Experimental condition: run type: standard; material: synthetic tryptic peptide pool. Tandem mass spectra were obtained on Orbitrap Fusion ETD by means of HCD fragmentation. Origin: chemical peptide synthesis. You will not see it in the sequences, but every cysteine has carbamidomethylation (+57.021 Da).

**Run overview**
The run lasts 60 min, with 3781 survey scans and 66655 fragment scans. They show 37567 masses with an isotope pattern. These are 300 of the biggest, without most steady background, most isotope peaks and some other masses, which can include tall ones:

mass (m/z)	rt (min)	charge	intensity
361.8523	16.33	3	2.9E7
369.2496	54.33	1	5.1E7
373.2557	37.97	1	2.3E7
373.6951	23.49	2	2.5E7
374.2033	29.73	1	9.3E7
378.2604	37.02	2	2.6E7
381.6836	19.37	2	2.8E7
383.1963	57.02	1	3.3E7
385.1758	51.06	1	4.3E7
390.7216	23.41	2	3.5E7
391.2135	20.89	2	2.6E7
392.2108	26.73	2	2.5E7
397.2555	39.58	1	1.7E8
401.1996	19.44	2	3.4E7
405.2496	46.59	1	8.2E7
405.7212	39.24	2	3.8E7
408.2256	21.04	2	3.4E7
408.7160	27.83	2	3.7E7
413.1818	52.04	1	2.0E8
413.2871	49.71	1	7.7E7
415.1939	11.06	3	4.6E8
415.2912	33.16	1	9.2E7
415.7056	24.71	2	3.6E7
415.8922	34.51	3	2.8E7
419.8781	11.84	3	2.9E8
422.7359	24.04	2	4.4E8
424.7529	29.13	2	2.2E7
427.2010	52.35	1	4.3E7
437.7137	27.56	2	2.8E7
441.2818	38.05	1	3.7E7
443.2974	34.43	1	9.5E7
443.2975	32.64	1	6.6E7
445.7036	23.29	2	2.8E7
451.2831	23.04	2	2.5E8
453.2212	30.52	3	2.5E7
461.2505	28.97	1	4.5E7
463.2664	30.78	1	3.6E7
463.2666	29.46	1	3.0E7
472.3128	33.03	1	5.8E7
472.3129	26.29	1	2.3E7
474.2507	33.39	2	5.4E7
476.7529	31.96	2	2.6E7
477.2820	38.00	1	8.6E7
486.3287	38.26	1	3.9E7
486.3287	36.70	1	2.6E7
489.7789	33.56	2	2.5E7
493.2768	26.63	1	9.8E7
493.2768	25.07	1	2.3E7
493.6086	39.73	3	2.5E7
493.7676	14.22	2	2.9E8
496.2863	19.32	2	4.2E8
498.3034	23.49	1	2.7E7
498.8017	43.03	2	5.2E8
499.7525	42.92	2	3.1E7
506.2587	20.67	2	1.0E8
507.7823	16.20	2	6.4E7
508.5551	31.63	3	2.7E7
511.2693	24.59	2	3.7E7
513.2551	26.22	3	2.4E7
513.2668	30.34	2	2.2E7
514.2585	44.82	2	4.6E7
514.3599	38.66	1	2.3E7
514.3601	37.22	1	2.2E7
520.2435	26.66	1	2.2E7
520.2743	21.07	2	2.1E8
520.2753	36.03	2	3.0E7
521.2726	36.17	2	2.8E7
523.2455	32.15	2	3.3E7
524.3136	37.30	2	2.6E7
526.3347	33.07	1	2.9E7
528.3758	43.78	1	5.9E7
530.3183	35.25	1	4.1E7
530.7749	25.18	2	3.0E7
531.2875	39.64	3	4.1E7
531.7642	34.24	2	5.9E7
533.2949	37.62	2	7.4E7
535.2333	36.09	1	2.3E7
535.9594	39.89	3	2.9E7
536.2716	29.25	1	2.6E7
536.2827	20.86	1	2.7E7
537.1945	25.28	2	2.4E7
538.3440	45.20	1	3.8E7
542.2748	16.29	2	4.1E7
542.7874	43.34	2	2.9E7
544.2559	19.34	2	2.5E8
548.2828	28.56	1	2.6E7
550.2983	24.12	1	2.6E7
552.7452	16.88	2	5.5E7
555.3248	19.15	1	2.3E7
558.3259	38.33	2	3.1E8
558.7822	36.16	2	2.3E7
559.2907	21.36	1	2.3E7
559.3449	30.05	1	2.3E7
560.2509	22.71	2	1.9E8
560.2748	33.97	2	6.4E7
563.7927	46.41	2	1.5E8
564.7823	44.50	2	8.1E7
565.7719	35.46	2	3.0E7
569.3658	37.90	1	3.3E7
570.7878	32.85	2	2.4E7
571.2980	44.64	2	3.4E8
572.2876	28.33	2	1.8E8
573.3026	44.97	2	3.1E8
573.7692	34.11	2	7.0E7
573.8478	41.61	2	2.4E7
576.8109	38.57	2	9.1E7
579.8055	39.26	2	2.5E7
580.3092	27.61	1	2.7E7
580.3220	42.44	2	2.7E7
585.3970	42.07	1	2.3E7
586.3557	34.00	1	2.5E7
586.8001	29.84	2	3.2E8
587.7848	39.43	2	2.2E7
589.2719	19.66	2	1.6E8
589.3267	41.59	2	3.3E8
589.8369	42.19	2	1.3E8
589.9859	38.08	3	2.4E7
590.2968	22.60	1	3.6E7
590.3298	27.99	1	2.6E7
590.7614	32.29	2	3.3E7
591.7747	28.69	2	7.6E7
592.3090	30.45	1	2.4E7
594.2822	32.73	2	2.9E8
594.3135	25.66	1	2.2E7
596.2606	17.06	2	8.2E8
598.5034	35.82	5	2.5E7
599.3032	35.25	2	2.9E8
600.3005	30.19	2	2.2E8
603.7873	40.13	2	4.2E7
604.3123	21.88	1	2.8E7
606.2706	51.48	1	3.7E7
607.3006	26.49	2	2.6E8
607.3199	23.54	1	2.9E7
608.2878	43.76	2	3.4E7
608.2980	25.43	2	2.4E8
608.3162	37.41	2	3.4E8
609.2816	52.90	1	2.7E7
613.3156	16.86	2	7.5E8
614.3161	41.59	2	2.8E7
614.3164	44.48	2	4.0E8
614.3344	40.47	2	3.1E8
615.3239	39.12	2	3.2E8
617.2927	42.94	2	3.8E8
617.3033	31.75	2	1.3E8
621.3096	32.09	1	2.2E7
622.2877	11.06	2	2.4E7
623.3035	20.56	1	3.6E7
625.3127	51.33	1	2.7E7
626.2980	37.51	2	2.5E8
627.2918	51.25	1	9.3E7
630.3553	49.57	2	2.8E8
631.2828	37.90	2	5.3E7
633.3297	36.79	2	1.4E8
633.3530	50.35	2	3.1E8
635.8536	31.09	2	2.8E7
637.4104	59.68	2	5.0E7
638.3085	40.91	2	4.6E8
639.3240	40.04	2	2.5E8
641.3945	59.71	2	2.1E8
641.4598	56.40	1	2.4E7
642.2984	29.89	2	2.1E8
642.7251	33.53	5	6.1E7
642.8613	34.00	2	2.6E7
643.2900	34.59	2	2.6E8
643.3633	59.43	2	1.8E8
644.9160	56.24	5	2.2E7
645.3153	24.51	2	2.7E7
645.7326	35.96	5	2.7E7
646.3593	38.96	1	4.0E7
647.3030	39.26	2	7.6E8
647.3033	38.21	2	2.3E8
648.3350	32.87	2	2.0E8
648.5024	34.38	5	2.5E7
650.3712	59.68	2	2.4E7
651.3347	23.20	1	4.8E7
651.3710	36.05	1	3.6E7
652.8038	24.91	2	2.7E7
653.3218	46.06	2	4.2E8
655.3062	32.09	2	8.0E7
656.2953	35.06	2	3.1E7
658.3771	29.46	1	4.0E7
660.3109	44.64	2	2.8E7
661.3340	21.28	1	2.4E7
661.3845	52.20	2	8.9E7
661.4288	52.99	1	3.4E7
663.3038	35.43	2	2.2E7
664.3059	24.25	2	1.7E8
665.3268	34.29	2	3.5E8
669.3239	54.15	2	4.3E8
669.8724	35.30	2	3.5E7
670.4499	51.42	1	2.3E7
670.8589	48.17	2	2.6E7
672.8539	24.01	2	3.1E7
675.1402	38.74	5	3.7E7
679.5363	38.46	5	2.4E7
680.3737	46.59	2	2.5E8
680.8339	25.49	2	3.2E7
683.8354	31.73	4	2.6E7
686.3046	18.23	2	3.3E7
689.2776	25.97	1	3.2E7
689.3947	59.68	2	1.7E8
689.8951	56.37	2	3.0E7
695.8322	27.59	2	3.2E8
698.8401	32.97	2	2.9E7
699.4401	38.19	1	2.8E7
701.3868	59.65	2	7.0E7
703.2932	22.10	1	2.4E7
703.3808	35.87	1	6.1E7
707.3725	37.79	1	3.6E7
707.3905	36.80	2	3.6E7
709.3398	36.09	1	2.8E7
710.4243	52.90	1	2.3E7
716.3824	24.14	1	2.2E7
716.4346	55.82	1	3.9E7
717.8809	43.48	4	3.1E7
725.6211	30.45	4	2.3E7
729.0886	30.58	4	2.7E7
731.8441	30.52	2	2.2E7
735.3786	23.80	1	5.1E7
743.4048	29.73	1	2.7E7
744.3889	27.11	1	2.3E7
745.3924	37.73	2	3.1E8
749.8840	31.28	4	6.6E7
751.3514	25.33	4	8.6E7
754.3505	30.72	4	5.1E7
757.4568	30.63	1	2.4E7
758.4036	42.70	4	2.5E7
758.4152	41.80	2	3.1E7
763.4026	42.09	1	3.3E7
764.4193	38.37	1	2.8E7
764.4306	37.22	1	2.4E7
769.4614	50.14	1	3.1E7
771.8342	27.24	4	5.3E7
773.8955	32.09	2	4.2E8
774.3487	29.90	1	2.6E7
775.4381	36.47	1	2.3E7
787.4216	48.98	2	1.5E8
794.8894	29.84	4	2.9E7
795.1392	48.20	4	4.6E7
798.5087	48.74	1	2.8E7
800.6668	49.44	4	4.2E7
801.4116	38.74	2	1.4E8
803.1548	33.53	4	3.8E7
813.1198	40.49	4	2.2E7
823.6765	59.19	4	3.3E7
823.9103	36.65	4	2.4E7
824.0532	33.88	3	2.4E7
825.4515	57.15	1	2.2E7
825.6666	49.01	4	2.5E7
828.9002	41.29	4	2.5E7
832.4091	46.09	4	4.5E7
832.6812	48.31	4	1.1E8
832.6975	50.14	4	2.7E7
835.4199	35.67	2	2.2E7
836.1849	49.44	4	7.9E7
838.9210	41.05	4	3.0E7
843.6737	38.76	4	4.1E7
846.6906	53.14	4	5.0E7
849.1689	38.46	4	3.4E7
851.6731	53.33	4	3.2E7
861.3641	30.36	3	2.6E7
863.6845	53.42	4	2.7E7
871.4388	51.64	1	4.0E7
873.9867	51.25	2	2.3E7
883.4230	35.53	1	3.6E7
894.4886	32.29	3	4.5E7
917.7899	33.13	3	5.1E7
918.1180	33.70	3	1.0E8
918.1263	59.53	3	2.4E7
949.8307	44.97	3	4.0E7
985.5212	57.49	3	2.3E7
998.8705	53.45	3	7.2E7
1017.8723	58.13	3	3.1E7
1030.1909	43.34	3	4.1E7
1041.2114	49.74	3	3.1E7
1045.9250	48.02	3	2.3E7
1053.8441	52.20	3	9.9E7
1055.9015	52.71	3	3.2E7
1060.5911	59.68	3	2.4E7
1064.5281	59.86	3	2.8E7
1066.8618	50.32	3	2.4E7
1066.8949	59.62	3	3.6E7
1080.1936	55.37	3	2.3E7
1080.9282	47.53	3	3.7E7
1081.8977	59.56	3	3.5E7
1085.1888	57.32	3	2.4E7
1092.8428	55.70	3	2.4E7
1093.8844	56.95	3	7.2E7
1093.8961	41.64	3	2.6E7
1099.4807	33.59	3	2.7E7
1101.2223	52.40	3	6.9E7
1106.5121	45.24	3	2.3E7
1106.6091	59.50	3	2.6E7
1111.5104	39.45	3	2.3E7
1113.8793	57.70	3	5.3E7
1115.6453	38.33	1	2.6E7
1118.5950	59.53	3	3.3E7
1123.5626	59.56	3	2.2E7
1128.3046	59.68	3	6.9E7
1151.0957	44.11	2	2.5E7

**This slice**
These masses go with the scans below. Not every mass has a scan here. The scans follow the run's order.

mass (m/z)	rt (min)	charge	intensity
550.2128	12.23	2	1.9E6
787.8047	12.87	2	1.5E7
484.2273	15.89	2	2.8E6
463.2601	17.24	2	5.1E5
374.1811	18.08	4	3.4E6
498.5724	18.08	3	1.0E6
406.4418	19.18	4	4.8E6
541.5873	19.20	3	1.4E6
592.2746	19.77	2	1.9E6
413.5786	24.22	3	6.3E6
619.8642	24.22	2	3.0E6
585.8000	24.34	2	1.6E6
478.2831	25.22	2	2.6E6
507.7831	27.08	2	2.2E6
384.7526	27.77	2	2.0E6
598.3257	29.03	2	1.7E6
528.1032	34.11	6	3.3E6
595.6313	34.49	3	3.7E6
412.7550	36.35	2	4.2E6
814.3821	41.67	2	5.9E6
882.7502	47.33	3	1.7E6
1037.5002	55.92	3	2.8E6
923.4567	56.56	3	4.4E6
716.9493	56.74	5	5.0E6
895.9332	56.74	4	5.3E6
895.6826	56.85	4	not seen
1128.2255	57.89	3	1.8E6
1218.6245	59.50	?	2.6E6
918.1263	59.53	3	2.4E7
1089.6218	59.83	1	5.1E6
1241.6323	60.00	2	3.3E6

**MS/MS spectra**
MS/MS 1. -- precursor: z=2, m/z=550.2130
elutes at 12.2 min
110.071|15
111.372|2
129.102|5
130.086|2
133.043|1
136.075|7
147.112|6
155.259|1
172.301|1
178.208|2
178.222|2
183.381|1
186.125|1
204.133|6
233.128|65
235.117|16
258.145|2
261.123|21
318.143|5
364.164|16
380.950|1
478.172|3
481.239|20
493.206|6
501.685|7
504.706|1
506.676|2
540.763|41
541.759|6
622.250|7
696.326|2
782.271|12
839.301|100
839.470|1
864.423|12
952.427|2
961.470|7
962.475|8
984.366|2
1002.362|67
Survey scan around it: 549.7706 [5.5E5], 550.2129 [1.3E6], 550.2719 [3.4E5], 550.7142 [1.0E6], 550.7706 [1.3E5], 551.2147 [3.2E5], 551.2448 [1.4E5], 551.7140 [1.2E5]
Peak annotations: 147.11: y1 | 204.13: y2 | 364.16: y3 | 493.21: y4 | 622.25: y5 | 782.27: y6 | 839.30: y7 | 1002.36: y8 | 501.69: y8++ | 261.12: b2 | 318.14: b3 | 478.17: b4 | 129.10: y1-H2O | 130.09: y1-NH3 | 186.13: y2-H2O | 233.13: a2 | 133.04: imm C(cam) | 136.08: imm Y
Call: PYGCEECGK
Match probability: 99%

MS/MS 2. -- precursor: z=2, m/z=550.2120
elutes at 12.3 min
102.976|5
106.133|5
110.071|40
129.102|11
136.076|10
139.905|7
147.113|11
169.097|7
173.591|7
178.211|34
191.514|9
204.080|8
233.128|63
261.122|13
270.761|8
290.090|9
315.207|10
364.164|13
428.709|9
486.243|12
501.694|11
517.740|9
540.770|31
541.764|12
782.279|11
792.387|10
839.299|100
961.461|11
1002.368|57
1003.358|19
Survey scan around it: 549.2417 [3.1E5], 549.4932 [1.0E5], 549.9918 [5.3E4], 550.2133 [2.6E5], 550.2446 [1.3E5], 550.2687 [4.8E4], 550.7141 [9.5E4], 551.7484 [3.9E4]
The same precursor as scan 1 and at about the same time. Recurring here: that scan's b2, y1, y3, y6, y7 and y8.
Peak annotations: 147.11: y1 | 364.16: y3 | 782.28: y6 | 839.30: y7 | 1002.37: y8 | 261.12: b2 | 129.10: y1-H2O | 233.13: a2 | 136.08: imm Y | 1003.36: y8 13C
Call: PYGCEECGK
Match probability: 80%
Not ruled out: PYECGECGK (prob. 15%)

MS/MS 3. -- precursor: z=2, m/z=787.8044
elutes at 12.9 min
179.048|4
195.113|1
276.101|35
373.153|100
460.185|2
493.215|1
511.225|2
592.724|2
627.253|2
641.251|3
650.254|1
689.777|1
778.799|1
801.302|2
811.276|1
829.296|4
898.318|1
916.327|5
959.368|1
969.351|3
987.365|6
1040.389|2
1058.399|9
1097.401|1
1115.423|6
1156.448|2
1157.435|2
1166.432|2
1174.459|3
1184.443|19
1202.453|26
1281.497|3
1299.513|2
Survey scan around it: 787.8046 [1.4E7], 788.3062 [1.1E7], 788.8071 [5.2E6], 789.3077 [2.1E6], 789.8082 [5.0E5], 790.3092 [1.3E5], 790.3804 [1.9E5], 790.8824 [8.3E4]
Peak annotations: 179.05: y1 | 276.10: y2 | 373.15: y3 | 460.19: y4 | 829.30: b8 | 916.33: b9 | 987.37: b10 | 1058.40: b11 | 1115.42: b12 | 1202.45: b13 | 1299.51: b14 | 650.25: b14++ | 811.28: b8-H2O | 898.32: b9-H2O | 969.35: b10-H2O | 1040.39: b11-H2O | 1097.40: b12-H2O | 1184.44: b13-H2O | 592.72: b13-H2O++ | 1281.50: b14-H2O | 689.78: b15-H2O++ | 801.30: a8 | 959.37: a10 | 1174.46: a13 | 778.80: precursor-H2O++ | 195.11: int. PP
Call: GSDTDSEHSAAGSPPC
Match probability: 99%

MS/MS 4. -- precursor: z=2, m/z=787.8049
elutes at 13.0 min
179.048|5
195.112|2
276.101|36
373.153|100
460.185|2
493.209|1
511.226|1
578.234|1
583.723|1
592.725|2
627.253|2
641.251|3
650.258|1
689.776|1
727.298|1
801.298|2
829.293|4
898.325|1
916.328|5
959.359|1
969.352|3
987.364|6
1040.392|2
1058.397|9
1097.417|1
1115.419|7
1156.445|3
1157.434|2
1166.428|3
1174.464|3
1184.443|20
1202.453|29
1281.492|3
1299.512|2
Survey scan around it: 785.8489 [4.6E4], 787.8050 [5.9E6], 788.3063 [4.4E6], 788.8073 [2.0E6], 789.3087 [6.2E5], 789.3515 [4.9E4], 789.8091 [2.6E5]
The same precursor as scan 3 and at about the same time. Recurring here: scan 3's b12, b13, b14, b14++, y1, y2, y3 and y4.
Peak annotations: 179.05: y1 | 276.10: y2 | 373.15: y3 | 460.19: y4 | 829.29: b8 | 916.33: b9 | 987.36: b10 | 1058.40: b11 | 1115.42: b12 | 1202.45: b13 | 1299.51: b14 | 650.26: b14++ | 969.35: b10-H2O | 1040.39: b11-H2O | 1097.42: b12-H2O | 1184.44: b13-H2O | 592.73: b13-H2O++ | 1281.49: b14-H2O | 689.78: b15-H2O++ | 801.30: a8 | 959.36: a10 | 1174.46: a13 | 195.11: int. PP
Call: GSDTDSEHSAAGSPPC
Match probability: 99%

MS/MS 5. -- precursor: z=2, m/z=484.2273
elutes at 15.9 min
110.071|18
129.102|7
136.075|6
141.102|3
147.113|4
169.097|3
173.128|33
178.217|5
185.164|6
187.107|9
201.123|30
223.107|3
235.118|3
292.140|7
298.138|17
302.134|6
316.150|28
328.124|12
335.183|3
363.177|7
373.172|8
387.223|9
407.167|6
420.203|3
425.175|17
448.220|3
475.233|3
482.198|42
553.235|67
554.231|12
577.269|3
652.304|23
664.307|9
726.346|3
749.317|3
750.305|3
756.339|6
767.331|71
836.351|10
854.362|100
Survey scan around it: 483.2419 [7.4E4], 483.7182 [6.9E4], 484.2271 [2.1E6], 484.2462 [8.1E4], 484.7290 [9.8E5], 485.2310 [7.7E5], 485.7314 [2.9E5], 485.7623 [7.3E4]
Peak annotations: 328.12: y3 | 425.18: y4 | 482.20: y5 | 553.24: y6 | 652.30: y7 | 767.33: y8 | 854.36: y9 | 201.12: b2 | 316.15: b3 | 407.17: y4-H2O | 749.32: y8-H2O | 836.35: y9-H2O | 298.14: b3-H2O | 173.13: a2 | 235.12: int. PH | 292.14: int. GPH | 302.13: int. SDV | 363.18: int. AGPH | 373.17: int. SDVA | 110.07: imm H | 554.23: y6 13C
Call: ISDVAGPHGD
Match probability: 99%

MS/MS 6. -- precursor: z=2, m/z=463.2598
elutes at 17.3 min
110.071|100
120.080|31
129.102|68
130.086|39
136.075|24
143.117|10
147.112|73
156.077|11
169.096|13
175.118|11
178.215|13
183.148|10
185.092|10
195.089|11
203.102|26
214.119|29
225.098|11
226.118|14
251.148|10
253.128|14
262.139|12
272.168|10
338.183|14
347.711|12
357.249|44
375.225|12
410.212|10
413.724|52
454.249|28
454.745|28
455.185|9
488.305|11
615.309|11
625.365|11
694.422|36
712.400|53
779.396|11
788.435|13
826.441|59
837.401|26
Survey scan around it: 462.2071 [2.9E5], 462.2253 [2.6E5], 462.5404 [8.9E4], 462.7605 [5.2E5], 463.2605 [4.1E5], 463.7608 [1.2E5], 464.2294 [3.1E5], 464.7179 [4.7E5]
Peak annotations: 147.11: y1 | 262.14: y2 | 375.23: y3 | 488.31: y4 | 625.37: y5 | 712.40: y6 | 826.44: y7 | 413.72: y7++ | 214.12: b2 | 779.40: b7 | 129.10: y1-H2O | 130.09: y1-NH3 | 454.25: precursor-H2O++ | 454.75: precursor-NH3++ | 225.10: int. SH | 251.15: int. HL | 338.18: int. SHL | 110.07: imm H
Call: VNSHLLDK
Match probability: 99%

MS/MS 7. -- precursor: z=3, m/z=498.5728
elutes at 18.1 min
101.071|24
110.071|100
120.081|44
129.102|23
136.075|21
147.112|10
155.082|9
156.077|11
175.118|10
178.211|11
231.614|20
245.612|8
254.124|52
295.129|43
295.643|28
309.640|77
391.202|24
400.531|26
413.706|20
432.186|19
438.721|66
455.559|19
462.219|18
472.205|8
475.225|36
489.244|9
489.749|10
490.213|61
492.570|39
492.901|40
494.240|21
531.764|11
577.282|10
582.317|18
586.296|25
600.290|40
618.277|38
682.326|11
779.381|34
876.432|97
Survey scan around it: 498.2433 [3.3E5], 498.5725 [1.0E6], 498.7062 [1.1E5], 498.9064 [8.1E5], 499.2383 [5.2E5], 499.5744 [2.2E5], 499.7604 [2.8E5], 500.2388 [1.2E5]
Peak annotations: 295.13: y2 | 432.19: y3 | 682.33: y5 | 779.38: y6 | 876.43: y7 | 438.72: y7++ | 490.21: b4 | 245.61: b4++ | 618.28: b5 | 309.64: b5++ | 475.23: b8++ | 531.76: b9++ | 600.29: b10++ | 494.24: y8-NH3++ | 472.21: b4-H2O | 462.22: a4 | 492.57: precursor-H2O+++ | 492.90: precursor-NH3+++ | 582.32: int. PPHLH | 101.07: imm Q | 110.07: imm H | 120.08: imm F
Call: HSQHQPPHLHFE
Match probability: 99%

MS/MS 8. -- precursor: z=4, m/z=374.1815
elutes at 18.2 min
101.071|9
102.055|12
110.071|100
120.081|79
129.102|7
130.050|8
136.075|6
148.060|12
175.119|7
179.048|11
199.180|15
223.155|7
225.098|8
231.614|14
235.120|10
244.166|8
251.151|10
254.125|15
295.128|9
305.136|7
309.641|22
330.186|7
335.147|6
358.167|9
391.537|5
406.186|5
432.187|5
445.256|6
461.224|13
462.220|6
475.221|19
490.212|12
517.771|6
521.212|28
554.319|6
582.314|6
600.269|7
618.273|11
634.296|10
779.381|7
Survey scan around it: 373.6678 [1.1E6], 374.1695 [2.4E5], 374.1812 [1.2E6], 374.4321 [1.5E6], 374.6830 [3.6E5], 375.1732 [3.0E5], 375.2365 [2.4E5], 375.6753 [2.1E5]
Same neutral mass as scan 7, in a different charge state and at about the same time. Recurring here: that scan's b4, b5, b5++, b8++, y2, y3 and y6.
Peak annotations: 148.06: y1 | 295.13: y2 | 432.19: y3 | 779.38: y6 | 225.10: b2 | 490.21: b4 | 618.27: b5 | 309.64: b5++ | 358.17: b6++ | 475.22: b8++ | 130.05: y1-H2O | 335.15: b3-H2O | 462.22: a4 | 223.16: int. HL-CO | 235.12: int. PH | 251.15: int. HL | 445.26: int. PPHL | 582.31: int. PPHLH | 101.07: imm Q | 102.06: imm E | 110.07: imm H | 120.08: imm F
Call: HSQHQPPHLHFE
Match probability: 99%

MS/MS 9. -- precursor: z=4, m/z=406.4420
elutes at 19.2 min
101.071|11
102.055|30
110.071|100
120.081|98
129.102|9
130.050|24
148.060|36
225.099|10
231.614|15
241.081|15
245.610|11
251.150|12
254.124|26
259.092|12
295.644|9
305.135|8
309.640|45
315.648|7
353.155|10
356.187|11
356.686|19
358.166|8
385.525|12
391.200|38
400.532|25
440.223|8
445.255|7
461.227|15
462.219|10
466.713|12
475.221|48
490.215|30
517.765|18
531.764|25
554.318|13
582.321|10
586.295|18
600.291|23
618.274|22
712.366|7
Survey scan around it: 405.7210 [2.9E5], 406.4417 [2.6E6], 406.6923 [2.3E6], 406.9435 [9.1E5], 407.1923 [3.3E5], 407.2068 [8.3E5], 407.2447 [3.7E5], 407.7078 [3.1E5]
Against scan 8, the neutral mass is about 129.04 Da heavier. The peaks in common include scan 8's b2, b4, b5, b5++, b6++, b8++ and y1.
Peak annotations: 148.06: y1 | 225.10: b2 | 353.16: b3 | 490.22: b4 | 245.61: b4++ | 618.27: b5 | 309.64: b5++ | 358.17: b6++ | 475.22: b8++ | 531.76: b9++ | 600.29: b10++ | 400.53: b10+++ | 130.05: y1-H2O | 259.09: y2-H2O | 466.71: b8-NH3++ | 462.22: a4 | 251.15: int. HL | 445.26: int. PPHL | 582.32: int. PPHLH | 101.07: imm Q | 102.06: imm E | 110.07: imm H | 120.08: imm F
Call: HSQHQPPHLHFEE
Match probability: 99%

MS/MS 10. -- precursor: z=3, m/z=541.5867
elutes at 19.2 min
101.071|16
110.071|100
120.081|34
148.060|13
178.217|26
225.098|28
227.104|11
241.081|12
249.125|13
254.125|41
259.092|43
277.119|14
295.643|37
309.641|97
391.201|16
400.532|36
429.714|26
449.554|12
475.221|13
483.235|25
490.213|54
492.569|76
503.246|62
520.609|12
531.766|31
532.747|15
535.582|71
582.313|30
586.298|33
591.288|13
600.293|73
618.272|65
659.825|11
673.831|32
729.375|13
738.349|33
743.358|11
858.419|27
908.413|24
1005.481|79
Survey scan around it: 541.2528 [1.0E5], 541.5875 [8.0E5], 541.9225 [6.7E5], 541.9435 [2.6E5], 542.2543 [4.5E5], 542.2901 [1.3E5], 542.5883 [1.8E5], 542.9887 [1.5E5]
The same neutral mass as scan 9, at another charge and at about the same time. The peaks in common include that scan's b2, b4, b5, b5++, b8++, b9++, b10++ and y1.
Peak annotations: 148.06: y1 | 908.41: y7 | 1005.48: y8 | 503.25: y8++ | 743.36: y12++ | 225.10: b2 | 490.21: b4 | 618.27: b5 | 309.64: b5++ | 475.22: b8++ | 531.77: b9++ | 600.29: b10++ | 673.83: b11++ | 738.35: b12++ | 259.09: y2-H2O | 591.29: b10-H2O++ | 535.58: precursor-H2O+++ | 249.13: int. FE-CO | 277.12: int. FE | 582.31: int. PPHLH | 729.38: int. PPHLHF | 101.07: imm Q | 110.07: imm H | 120.08: imm F
Call: HSQHQPPHLHFEE
Match probability: 99%

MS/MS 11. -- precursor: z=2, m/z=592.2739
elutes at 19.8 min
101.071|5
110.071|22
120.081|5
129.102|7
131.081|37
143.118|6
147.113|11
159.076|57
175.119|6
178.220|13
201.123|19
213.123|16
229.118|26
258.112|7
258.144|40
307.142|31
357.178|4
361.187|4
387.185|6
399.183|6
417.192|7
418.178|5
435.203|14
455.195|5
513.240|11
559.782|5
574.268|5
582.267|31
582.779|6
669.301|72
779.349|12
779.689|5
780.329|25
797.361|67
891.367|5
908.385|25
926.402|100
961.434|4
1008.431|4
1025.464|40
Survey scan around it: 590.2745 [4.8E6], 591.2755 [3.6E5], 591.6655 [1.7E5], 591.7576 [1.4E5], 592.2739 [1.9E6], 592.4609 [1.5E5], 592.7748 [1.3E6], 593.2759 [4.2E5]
Peak annotations: 147.11: y1 | 307.14: y2 | 435.20: y3 | 582.27: y4 | 669.30: y5 | 797.36: y6 | 399.18: y6++ | 926.40: y7 | 1025.46: y8 | 513.24: y8++ | 159.08: b2 | 258.14: b3 | 387.19: b4 | 129.10: y1-H2O | 417.19: y3-H2O | 418.18: y3-NH3 | 779.35: y6-H2O | 780.33: y6-NH3 | 908.39: y7-H2O | 455.20: y7-NH3++ | 1008.43: y8-NH3 | 131.08: a2 | 201.12: int. VE-CO | 229.12: int. VE | 258.11: int. EQ | 357.18: int. VEQ | 101.07: imm Q | 120.08: imm F
Call: SAVEQSFQCK
Match probability: 99%

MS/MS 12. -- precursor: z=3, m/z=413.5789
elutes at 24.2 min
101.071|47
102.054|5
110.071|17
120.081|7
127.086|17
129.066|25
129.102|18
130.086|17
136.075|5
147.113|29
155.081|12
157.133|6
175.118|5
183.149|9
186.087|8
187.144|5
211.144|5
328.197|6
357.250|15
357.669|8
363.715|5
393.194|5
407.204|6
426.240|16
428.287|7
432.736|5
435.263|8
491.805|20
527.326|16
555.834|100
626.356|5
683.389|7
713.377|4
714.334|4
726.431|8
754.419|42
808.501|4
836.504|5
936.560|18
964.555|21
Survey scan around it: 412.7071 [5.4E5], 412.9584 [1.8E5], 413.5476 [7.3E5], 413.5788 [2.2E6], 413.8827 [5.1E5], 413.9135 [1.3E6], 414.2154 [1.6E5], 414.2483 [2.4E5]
Peak annotations: 147.11: y1 | 357.25: y3 | 428.29: y4 | 435.26: y8++ | 491.81: y9++ | 527.33: y10++ | 555.83: y11++ | 129.07: b2 | 186.09: b3 | 129.10: y1-H2O | 130.09: y1-NH3 | 432.74: b10-H2O++ | 101.07: a2 | 183.15: int. PI-CO | 211.14: int. PI | 102.05: imm E
Call: GAGALERGVAPIK
Match probability: 99%

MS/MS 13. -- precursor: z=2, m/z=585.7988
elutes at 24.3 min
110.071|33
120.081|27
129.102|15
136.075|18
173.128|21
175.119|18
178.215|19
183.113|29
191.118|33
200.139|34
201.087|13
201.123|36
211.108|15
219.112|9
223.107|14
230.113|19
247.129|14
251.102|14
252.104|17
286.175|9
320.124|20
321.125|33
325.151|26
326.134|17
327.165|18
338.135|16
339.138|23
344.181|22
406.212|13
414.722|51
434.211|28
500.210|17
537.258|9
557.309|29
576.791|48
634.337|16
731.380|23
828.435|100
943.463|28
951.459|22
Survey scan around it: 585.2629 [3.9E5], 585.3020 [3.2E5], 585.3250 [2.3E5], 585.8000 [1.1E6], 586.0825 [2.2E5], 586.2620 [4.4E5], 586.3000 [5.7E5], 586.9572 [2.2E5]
Peak annotations: 230.11: y2 | 327.17: y3 | 731.38: y7 | 828.44: y8 | 414.72: y8++ | 943.46: y9 | 406.21: y8-NH3++ | 211.11: b2-NH3 | 325.15: b3-H2O | 326.13: b3-NH3 | 200.14: a2 | 576.79: precursor-H2O++ | 110.07: imm H
Call: QVDPPLHGPPN
Match probability: 99%

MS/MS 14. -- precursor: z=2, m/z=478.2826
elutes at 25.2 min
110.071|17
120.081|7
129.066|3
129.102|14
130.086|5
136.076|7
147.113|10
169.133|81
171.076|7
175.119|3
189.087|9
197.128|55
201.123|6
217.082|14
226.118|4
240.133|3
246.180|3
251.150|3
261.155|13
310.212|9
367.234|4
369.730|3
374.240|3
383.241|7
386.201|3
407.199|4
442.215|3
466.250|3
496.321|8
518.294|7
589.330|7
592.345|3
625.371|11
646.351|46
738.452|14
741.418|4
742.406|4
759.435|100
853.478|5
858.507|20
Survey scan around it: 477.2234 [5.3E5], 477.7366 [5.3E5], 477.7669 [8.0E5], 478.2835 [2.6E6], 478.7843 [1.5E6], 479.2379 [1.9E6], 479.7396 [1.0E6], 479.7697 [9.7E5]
Peak annotations: 147.11: y1 | 261.16: y2 | 374.24: y3 | 518.29: y5 | 589.33: y6 | 646.35: y7 | 759.44: y8 | 858.51: y9 | 197.13: b2 | 310.21: b3 | 367.23: b4 | 129.10: y1-H2O | 130.09: y1-NH3 | 741.42: y8-H2O | 742.41: y8-NH3 | 169.13: a2 | 129.07: int. GA | 201.12: int. SL
Call: PVLGAGSLNK
Match probability: 99%

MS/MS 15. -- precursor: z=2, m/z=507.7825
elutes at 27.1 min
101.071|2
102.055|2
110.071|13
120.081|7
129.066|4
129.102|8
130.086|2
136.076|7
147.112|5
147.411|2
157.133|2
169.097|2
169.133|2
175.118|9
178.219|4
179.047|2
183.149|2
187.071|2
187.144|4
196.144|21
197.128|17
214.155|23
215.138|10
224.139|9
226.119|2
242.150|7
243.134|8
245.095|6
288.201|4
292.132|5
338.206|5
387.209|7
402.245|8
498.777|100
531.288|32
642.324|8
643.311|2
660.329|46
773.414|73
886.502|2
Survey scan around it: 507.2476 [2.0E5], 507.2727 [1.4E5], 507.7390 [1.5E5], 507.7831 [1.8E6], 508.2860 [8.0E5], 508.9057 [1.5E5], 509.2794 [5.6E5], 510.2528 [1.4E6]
Peak annotations: 175.12: y1 | 288.20: y2 | 402.25: y3 | 531.29: y4 | 660.33: y5 | 773.41: y6 | 387.21: y6++ | 886.50: y7 | 242.15: b2 | 642.32: y5-H2O | 643.31: y5-NH3 | 224.14: b2-H2O | 338.21: b3-NH3 | 101.07: a1 | 214.16: a2 | 498.78: precursor-H2O++ | 215.14: int. LE-CO | 243.13: int. LE | 102.06: imm E
Call: QILEENIR
Match probability: 99%

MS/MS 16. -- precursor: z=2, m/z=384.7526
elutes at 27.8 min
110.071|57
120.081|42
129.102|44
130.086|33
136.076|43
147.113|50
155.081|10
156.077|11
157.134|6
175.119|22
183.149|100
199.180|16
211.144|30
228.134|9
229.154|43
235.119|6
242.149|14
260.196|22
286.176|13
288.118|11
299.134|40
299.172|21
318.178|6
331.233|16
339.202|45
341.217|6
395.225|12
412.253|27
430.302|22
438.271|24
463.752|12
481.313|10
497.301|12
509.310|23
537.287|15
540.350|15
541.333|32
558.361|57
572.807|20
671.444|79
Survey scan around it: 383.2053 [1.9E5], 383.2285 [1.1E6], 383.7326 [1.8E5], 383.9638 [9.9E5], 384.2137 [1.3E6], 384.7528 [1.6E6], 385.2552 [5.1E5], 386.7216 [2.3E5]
Peak annotations: 147.11: y1 | 260.20: y2 | 331.23: y3 | 430.30: y4 | 558.36: y5 | 671.44: y6 | 211.14: b2 | 339.20: b3 | 438.27: b4 | 509.31: b5 | 129.10: y1-H2O | 130.09: y1-NH3 | 541.33: y5-NH3 | 183.15: a2 | 481.31: a5 | 228.13: int. QV | 242.15: int. LQ | 299.17: int. QVA | 341.22: int. LQV | 412.25: int. LQVA
Call: PLQVAIK
Match probability: 99%

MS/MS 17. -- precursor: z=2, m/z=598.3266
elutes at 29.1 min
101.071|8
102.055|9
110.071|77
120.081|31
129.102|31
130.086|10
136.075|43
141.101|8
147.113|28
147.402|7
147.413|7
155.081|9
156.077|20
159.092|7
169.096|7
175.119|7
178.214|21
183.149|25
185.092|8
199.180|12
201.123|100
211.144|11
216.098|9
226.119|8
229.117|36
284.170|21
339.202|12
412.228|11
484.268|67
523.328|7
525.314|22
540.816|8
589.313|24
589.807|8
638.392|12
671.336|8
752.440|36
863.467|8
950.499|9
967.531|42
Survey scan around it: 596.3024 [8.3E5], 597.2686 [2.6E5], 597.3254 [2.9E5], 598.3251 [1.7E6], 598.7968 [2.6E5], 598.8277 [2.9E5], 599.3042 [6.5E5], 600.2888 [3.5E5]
Peak annotations: 147.11: y1 | 284.17: y2 | 412.23: y3 | 525.31: y4 | 638.39: y5 | 752.44: y6 | 967.53: y8 | 484.27: y8++ | 540.82: y9++ | 229.12: b2 | 671.34: b6 | 129.10: y1-H2O | 130.09: y1-NH3 | 863.47: y7-NH3 | 950.50: y8-NH3 | 201.12: a2 | 589.31: precursor-H2O++ | 589.81: precursor-NH3++ | 216.10: int. SQ | 101.07: imm Q | 110.07: imm H
Call: DLSQNLLQHK
Match probability: 99%

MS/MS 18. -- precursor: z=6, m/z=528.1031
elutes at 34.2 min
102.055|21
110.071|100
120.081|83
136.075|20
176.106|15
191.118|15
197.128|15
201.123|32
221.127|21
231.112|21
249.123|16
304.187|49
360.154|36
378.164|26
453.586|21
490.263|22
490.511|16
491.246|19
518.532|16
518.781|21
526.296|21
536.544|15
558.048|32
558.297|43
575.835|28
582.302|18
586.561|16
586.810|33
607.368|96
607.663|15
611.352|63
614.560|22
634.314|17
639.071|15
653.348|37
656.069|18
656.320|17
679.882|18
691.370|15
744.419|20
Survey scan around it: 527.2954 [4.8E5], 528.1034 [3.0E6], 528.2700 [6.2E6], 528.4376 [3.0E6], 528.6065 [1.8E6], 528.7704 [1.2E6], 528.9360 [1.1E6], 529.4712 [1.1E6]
Peak annotations: 607.37: y5 | 304.19: y5++ | 744.42: y6 | 526.30: y9++ | 575.84: y10++ | 611.35: y11++ | 679.88: y12++ | 453.59: y12+++ | 607.66: y16+++ | 653.35: y17+++ | 249.12: b2 | 378.16: b3 | 491.25: b4 | 231.11: b2-H2O | 360.15: b3-H2O | 221.13: a2 | 201.12: int. LS | 102.06: imm E | 110.07: imm H | 120.08: imm F | 136.08: imm Y
Call: FTELSNENSALHEVYAHAVLGHHPHVVR
Match probability: 90%

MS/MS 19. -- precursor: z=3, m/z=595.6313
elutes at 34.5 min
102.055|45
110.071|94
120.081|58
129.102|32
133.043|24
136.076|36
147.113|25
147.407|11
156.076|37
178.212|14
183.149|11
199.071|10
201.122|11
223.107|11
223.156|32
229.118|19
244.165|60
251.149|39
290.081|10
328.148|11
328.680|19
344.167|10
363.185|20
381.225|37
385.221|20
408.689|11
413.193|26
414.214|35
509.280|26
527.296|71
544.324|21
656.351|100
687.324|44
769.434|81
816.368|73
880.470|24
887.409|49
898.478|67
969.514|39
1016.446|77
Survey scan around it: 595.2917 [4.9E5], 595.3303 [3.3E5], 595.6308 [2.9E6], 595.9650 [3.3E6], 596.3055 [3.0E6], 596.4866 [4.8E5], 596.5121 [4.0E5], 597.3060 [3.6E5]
Peak annotations: 147.11: y1 | 244.17: y2 | 381.23: y3 | 509.28: y4 | 656.35: y5 | 328.68: y5++ | 769.43: y6 | 385.22: y6++ | 898.48: y7 | 969.51: y8 | 251.15: b2 | 414.21: b3 | 527.30: b4 | 687.32: b5 | 344.17: b5++ | 816.37: b6 | 408.69: b6++ | 887.41: b7 | 1016.45: b8 | 129.10: y1-H2O | 880.47: y7-H2O | 223.16: a2 | 290.08: int. CE | 413.19: int. FQH | 102.06: imm E | 110.07: imm H | 120.08: imm F | 133.04: imm C(cam) | 136.08: imm Y
Call: HIYICEAELFQHPK
Match probability: 99%

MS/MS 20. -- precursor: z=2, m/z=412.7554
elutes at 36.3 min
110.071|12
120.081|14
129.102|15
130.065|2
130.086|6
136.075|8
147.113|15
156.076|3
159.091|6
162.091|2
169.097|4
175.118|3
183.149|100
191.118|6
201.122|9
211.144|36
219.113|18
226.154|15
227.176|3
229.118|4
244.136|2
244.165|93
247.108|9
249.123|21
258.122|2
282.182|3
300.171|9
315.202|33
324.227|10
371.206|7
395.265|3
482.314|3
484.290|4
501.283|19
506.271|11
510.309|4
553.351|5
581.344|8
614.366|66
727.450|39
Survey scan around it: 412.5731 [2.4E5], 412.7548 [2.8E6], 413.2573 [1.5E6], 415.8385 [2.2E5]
Peak annotations: 147.11: y1 | 244.17: y2 | 315.20: y3 | 501.28: y4 | 614.37: y5 | 727.45: y6 | 211.14: b2 | 324.23: b3 | 510.31: b4 | 581.34: b5 | 129.10: y1-H2O | 130.09: y1-NH3 | 226.15: y2-H2O | 183.15: a2 | 482.31: a4 | 553.35: a5 | 169.10: int. AP | 227.18: int. IL | 258.12: int. WA | 300.17: int. LW | 371.21: int. LWA | 484.29: int. ILWA | 159.09: imm W
Call: PILWAPK
Match probability: 99%

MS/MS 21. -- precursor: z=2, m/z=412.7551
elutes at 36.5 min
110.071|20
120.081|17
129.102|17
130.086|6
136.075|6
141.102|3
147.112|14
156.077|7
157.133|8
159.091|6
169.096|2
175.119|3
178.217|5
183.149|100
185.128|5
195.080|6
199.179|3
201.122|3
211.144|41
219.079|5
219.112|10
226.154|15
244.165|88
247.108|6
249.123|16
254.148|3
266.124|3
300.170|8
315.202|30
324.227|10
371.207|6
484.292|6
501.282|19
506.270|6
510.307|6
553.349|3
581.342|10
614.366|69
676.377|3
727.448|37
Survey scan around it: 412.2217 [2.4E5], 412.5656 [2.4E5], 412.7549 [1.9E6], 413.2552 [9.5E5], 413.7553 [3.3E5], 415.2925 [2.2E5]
Same precursor as scan 20 and at about the same time. Recurring here: that scan's b4, b5, y1, y2, y3, y4, y5 and y6.
Peak annotations: 147.11: y1 | 244.17: y2 | 315.20: y3 | 501.28: y4 | 614.37: y5 | 727.45: y6 | 211.14: b2 | 324.23: b3 | 510.31: b4 | 581.34: b5 | 129.10: y1-H2O | 130.09: y1-NH3 | 226.15: y2-H2O | 183.15: a2 | 553.35: a5 | 141.10: int. AP-CO | 169.10: int. AP | 300.17: int. LW | 371.21: int. LWA | 484.29: int. ILWA | 159.09: imm W
Call: PILWAPK
Match probability: 99%

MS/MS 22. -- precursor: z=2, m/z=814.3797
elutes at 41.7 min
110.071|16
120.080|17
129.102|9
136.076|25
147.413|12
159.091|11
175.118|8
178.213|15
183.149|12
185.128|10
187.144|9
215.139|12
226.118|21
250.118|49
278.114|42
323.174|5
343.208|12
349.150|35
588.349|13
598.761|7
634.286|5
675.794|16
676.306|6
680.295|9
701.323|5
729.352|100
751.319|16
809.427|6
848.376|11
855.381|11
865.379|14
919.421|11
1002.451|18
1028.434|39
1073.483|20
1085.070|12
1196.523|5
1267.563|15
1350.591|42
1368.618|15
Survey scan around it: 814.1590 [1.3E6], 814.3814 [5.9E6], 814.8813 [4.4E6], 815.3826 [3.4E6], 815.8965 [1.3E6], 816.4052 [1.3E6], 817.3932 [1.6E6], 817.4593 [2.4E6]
Peak annotations: 278.11: b2 | 349.15: b3 | 865.38: b7 | 1028.43: b8 | 1196.52: b10 | 598.76: b10++ | 1267.56: b11 | 634.29: b11++ | 1368.62: b12 | 343.21: y4-H2O | 1350.59: b12-H2O | 675.79: b12-H2O++ | 676.31: b12-NH3++ | 250.12: a2 | 185.13: int. LA | 187.14: int. TL-CO | 215.14: int. TL | 110.07: imm H | 120.08: imm F | 136.08: imm Y
Call: NYAFTMHYPAATLAG
Match probability: 99%

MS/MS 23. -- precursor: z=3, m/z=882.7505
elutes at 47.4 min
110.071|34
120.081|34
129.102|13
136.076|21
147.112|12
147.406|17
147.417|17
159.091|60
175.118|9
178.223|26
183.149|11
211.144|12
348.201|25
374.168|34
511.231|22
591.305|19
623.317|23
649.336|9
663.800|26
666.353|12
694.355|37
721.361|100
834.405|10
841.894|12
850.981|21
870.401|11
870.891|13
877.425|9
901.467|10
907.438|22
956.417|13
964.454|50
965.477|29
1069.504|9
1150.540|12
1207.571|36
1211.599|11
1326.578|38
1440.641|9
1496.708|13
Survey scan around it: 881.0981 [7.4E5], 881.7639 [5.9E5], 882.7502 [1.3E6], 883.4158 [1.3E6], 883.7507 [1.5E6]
Peak annotations: 374.17: y4 | 511.23: y5 | 721.36: y7 | 907.44: y8 | 964.45: y9 | 1150.54: y10 | 1207.57: y11 | 956.42: b9 | 1069.50: b10 | 1326.58: b13 | 663.80: b13++ | 1496.71: b15 | 841.89: b16++ | 870.40: b17++ | 183.15: int. PL-CO | 211.14: int. PL | 348.20: int. PLH | 110.07: imm H | 159.09: imm W | 870.89: b17++ 13C
Call: DTEGPRQGDLEAGLGWGWPLHPGSN
Match probability: 90%

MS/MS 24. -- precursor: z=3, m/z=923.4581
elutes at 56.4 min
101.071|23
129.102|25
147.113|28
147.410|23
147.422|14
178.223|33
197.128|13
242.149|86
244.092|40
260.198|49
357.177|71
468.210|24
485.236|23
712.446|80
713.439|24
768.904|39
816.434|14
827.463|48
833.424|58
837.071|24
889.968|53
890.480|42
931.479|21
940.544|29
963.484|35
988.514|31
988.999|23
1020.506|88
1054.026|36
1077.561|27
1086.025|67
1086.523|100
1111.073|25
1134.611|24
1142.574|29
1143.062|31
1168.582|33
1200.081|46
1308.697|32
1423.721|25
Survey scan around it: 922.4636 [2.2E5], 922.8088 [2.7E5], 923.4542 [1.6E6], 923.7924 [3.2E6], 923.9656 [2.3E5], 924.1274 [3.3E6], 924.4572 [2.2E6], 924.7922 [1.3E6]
Peak annotations: 147.11: y1 | 260.20: y2 | 827.46: y9 | 940.54: y10 | 1308.70: y14 | 1423.72: y15 | 768.90: y16++ | 833.42: y17++ | 889.97: y18++ | 963.48: y19++ | 1020.51: y20++ | 1086.03: y21++ | 1142.57: y22++ | 1200.08: y23++ | 242.15: b3 | 485.24: b5 | 129.10: y1-H2O | 931.48: y19-CH4SO++ | 988.51: y20-CH4SO++ | 1054.03: y21-CH4SO++ | 468.21: b5-NH3 | 101.07: a2 | 244.09: int. QD | 357.18: int. LQD | 890.48: y18++ 13C | 989.00: y20-CH4SO++ 13C | 1086.52: y21++ 13C | 1143.06: y22++ 13C
Call: GALQDLMNM[Oxidation]LELDSSGHLDGPGGAILK
Match probability: 95%

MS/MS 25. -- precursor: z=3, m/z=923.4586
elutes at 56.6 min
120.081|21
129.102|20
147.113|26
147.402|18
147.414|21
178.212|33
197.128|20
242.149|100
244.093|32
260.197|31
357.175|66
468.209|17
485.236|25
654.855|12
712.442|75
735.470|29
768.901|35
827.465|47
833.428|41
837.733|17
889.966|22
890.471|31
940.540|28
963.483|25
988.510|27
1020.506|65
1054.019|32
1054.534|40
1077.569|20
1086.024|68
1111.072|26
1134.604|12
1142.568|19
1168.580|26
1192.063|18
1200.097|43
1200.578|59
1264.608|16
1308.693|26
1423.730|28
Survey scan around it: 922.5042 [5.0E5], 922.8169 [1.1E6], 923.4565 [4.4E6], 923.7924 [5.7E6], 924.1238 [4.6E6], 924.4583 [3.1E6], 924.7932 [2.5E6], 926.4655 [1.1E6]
The same precursor as scan 24 and at about the same time. Recurring here: scan 24's y16++, y17++, y18++, y19++, y20++, y21++, y22++ and y23++.
Peak annotations: 147.11: y1 | 260.20: y2 | 712.44: y8 | 827.47: y9 | 940.54: y10 | 1308.69: y14 | 654.86: y14++ | 1423.73: y15 | 768.90: y16++ | 833.43: y17++ | 889.97: y18++ | 963.48: y19++ | 1020.51: y20++ | 1086.02: y21++ | 1142.57: y22++ | 1200.10: y23++ | 242.15: b3 | 485.24: b5 | 129.10: y1-H2O | 988.51: y20-CH4SO++ | 1054.02: y21-CH4SO++ | 468.21: b5-NH3 | 1168.58: b11-CH4SO | 244.09: int. QD | 357.18: int. LQD | 890.47: y18++ 13C | 1054.53: y21-CH4SO++ 13C
Call: GALQDLMNM[Oxidation]LELDSSGHLDGPGGAILK
Match probability: 95%

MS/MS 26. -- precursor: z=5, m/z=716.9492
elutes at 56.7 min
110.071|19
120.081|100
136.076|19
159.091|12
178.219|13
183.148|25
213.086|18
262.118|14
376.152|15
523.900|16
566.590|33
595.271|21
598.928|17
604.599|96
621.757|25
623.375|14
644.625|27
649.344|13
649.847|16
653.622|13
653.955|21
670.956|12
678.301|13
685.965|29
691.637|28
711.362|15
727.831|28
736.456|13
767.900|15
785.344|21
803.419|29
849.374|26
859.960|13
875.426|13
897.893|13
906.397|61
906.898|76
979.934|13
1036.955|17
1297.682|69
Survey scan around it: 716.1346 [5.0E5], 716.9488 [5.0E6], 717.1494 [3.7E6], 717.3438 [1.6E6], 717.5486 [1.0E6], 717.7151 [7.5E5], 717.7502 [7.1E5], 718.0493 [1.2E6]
Peak annotations: 623.38: y5 | 736.46: y6 | 1297.68: y10 | 649.34: y10++ | 621.76: b10++ | 678.30: b11++ | 727.83: b12++ | 785.34: b13++ | 523.90: b13+++ | 849.37: b14++ | 566.59: b14+++ | 906.40: b15++ | 604.60: b15+++ | 979.93: b16++ | 653.62: b16+++ | 1036.96: b17++ | 691.64: b17+++ | 213.09: int. PD | 262.12: int. NF | 376.15: int. PDY | 110.07: imm H | 120.08: imm F | 136.08: imm Y | 159.09: imm W | 649.85: y10++ 13C | 653.96: b16+++ 13C | 906.90: b15++ 13C
Call: HSFFDHGYNHLVDQNFNPLPDYWLSLLYK at M+1
Match probability: 90%

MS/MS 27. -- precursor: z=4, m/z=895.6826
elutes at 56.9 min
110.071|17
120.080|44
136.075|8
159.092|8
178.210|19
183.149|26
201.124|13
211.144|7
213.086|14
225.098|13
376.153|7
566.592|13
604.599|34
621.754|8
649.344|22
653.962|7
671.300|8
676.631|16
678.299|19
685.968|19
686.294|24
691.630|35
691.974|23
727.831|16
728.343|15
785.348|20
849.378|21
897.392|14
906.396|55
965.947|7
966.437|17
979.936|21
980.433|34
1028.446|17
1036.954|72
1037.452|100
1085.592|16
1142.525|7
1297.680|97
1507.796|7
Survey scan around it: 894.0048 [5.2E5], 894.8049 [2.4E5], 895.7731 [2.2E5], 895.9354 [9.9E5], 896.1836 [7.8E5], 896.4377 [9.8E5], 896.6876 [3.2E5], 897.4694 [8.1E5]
Peak annotations: 1085.59: y8 | 1297.68: y10 | 649.34: y10++ | 1507.80: y12 | 225.10: b2 | 621.75: b10++ | 678.30: b11++ | 727.83: b12++ | 785.35: b13++ | 849.38: b14++ | 566.59: b14+++ | 906.40: b15++ | 604.60: b15+++ | 979.94: b16++ | 1036.95: b17++ | 691.63: b17+++ | 897.39: b15-H2O++ | 1028.45: b17-NH3++ | 183.15: int. PL-CO | 201.12: int. LS | 211.14: int. PL | 213.09: int. PD | 376.15: int. PDY | 110.07: imm H | 120.08: imm F | 136.08: imm Y | 159.09: imm W | 691.97: b17+++ 13C | 728.34: b12++ 13C | 980.43: b16++ 13C | 1037.45: b17++ 13C
Call: HSFFDHGYNHLVDQNFNPLPDYWLSLLYK
Match probability: 90%

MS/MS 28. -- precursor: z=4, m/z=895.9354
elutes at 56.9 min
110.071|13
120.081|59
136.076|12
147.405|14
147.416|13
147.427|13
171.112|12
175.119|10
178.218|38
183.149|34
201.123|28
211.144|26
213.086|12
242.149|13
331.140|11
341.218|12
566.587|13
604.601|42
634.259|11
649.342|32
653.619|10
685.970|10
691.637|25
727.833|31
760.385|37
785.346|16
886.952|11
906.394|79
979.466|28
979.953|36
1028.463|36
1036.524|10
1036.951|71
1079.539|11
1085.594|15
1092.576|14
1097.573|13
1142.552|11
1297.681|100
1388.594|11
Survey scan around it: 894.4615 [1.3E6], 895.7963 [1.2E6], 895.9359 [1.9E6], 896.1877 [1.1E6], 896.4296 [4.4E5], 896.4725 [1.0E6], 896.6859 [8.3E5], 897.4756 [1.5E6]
Peak annotations: 1085.59: y8 | 1297.68: y10 | 649.34: y10++ | 634.26: b5 | 331.14: b8+++ | 727.83: b12++ | 785.35: b13++ | 566.59: b14+++ | 906.39: b15++ | 604.60: b15+++ | 653.62: b16+++ | 1036.95: b17++ | 691.64: b17+++ | 183.15: int. PL-CO | 201.12: int. LS | 211.14: int. PL | 213.09: int. PD | 110.07: imm H | 120.08: imm F | 136.08: imm Y
Call: HSFFDHGYNHLVDQNFNPLPDYWLSLLYK at M+1
Match probability: 90%

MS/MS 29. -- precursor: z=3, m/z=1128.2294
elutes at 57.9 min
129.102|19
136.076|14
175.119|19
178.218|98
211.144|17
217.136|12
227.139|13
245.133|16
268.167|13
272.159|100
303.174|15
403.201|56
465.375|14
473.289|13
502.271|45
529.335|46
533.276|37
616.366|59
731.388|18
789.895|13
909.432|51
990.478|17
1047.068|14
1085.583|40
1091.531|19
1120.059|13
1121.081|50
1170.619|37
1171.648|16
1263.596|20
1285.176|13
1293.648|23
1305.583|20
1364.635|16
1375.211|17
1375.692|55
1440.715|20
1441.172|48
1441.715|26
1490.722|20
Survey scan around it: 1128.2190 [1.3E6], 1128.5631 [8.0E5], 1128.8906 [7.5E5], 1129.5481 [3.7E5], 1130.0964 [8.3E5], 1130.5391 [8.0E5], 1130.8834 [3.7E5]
Peak annotations: 529.34: y5 | 616.37: y6 | 731.39: y7 | 1171.65: y11 | 1085.58: y19++ | 1121.08: y20++ | 1170.62: y21++ | 1375.69: y24++ | 1441.17: y25++ | 1490.72: y26++ | 272.16: b3 | 403.20: b4 | 502.27: b5 | 129.10: y1-H2O | 1285.18: y23-H2O++ | 211.14: int. PI | 217.14: int. LM-CO | 245.13: int. LM | 136.08: imm Y
Call: SALMVMYSCVASYCHPQLLLN[Deamidated]LVDSPITAK
Match probability: 85%

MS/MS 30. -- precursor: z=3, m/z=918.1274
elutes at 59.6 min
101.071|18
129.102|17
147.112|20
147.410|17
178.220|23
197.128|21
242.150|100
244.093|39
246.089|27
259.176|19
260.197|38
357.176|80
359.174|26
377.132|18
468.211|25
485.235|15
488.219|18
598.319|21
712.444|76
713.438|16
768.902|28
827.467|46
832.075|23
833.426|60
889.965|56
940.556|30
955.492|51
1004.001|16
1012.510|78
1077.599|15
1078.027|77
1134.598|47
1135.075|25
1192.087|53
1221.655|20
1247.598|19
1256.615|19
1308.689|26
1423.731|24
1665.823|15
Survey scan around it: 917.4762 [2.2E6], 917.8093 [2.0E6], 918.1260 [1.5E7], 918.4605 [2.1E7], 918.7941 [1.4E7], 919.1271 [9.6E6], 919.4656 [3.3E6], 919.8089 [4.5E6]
Against scan 24, this peptide measures about 15.99 Da lighter. The peaks in common include scan 24's y2, y9, y10, y14, y15, y16++, y17++ and y18++. Shifted by that mass, divided by the ion's charge: scan 24's y19++ to 955.49, y20++ to 1012.51, y21++ to 1078.03, y23++ to 1192.09.
Peak annotations: 147.11: y1 | 260.20: y2 | 712.44: y8 | 827.47: y9 | 940.56: y10 | 1077.60: y11 | 1221.66: y13 | 1308.69: y14 | 1423.73: y15 | 768.90: y16++ | 1665.82: y17 | 833.43: y17++ | 889.97: y18++ | 955.49: y19++ | 1012.51: y20++ | 1078.03: y21++ | 1192.09: y23++ | 242.15: b3 | 485.24: b5 | 598.32: b6 | 129.10: y1-H2O | 1004.00: y20-NH3++ | 1247.60: y24-NH3++ | 468.21: b5-NH3 | 101.07: a2 | 244.09: int. QD | 246.09: int. MN | 357.18: int. LQD | 359.17: int. LMN | 377.13: int. MNM | 488.22: int. QDLM | 713.44: y8 13C
Call: GALQDLMNMLELDSSGHLDGPGGAILK
Match probability: 99%

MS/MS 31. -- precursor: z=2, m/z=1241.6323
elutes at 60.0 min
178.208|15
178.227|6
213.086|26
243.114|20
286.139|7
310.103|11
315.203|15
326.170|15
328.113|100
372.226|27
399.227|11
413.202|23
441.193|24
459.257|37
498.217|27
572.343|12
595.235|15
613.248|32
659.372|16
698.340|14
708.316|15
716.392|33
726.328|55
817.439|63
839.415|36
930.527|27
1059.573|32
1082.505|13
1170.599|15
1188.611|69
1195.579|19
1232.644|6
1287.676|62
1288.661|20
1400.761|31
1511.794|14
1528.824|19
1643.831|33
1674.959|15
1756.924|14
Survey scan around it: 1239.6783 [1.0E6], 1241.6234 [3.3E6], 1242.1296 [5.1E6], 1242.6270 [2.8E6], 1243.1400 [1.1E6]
Peak annotations: 315.20: y3 | 372.23: y4 | 459.26: y5 | 572.34: y6 | 659.37: y7 | 716.39: y8 | 817.44: y9 | 930.53: y10 | 1059.57: y11 | 1188.61: y12 | 1287.68: y13 | 1400.76: y14 | 1528.82: y15 | 1643.83: y16 | 1756.92: y17 | 213.09: b2 | 328.11: b3 | 441.19: b4 | 498.22: b5 | 613.25: b6 | 726.33: b7 | 839.42: b8 | 1082.51: b10 | 1195.58: b11 | 1170.60: y12-H2O | 1511.79: y15-NH3 | 310.10: b3-H2O | 595.24: b6-H2O | 708.32: b7-H2O | 413.20: a4 | 698.34: a7 | 1232.64: precursor-H2O++ | 286.14: int. DIG | 326.17: int. PDI | 399.23: int. IGDL | 1288.66: y13 13C
Call: DPDIGDLLDQLVEEITGSLSGPAK
Match probability: 99%

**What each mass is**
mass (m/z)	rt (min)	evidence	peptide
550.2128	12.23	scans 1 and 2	PYGCEECGK
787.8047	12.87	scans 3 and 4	GSDTDSEHSAAGSPPC
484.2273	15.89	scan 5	ISDVAGPHGD
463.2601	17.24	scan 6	VNSHLLDK
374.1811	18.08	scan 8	HSQHQPPHLHFE
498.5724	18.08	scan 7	HSQHQPPHLHFE
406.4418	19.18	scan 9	HSQHQPPHLHFEE
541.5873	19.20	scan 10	HSQHQPPHLHFEE
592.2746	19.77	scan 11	SAVEQSFQCK
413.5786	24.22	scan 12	GAGALERGVAPIK
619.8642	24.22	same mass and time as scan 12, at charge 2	GAGALERGVAPIK
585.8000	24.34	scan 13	QVDPPLHGPPN
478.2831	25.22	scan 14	PVLGAGSLNK
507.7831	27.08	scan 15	QILEENIR
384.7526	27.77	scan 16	PLQVAIK
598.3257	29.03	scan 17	DLSQNLLQHK
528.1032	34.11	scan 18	FTELSNENSALHEVYAHAVLGHHPHVVR
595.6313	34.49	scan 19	HIYICEAELFQHPK
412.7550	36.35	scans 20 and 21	PILWAPK
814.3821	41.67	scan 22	NYAFTMHYPAATLAG
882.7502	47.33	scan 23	DTEGPRQGDLEAGLGWGWPLHPGSN
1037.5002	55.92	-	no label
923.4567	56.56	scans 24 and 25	GALQDLMNM[Oxidation]LELDSSGHLDGPGGAILK
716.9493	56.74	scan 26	HSFFDHGYNHLVDQNFNPLPDYWLSLLYK at M+1
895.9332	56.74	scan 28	HSFFDHGYNHLVDQNFNPLPDYWLSLLYK at M+1
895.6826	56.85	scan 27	HSFFDHGYNHLVDQNFNPLPDYWLSLLYK
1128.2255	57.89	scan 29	SALMVMYSCVASYCHPQLLLN[Deamidated]LVDSPITAK
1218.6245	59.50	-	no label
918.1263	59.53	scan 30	GALQDLMNMLELDSSGHLDGPGGAILK
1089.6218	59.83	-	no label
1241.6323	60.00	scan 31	DPDIGDLLDQLVEEITGSLSGPAK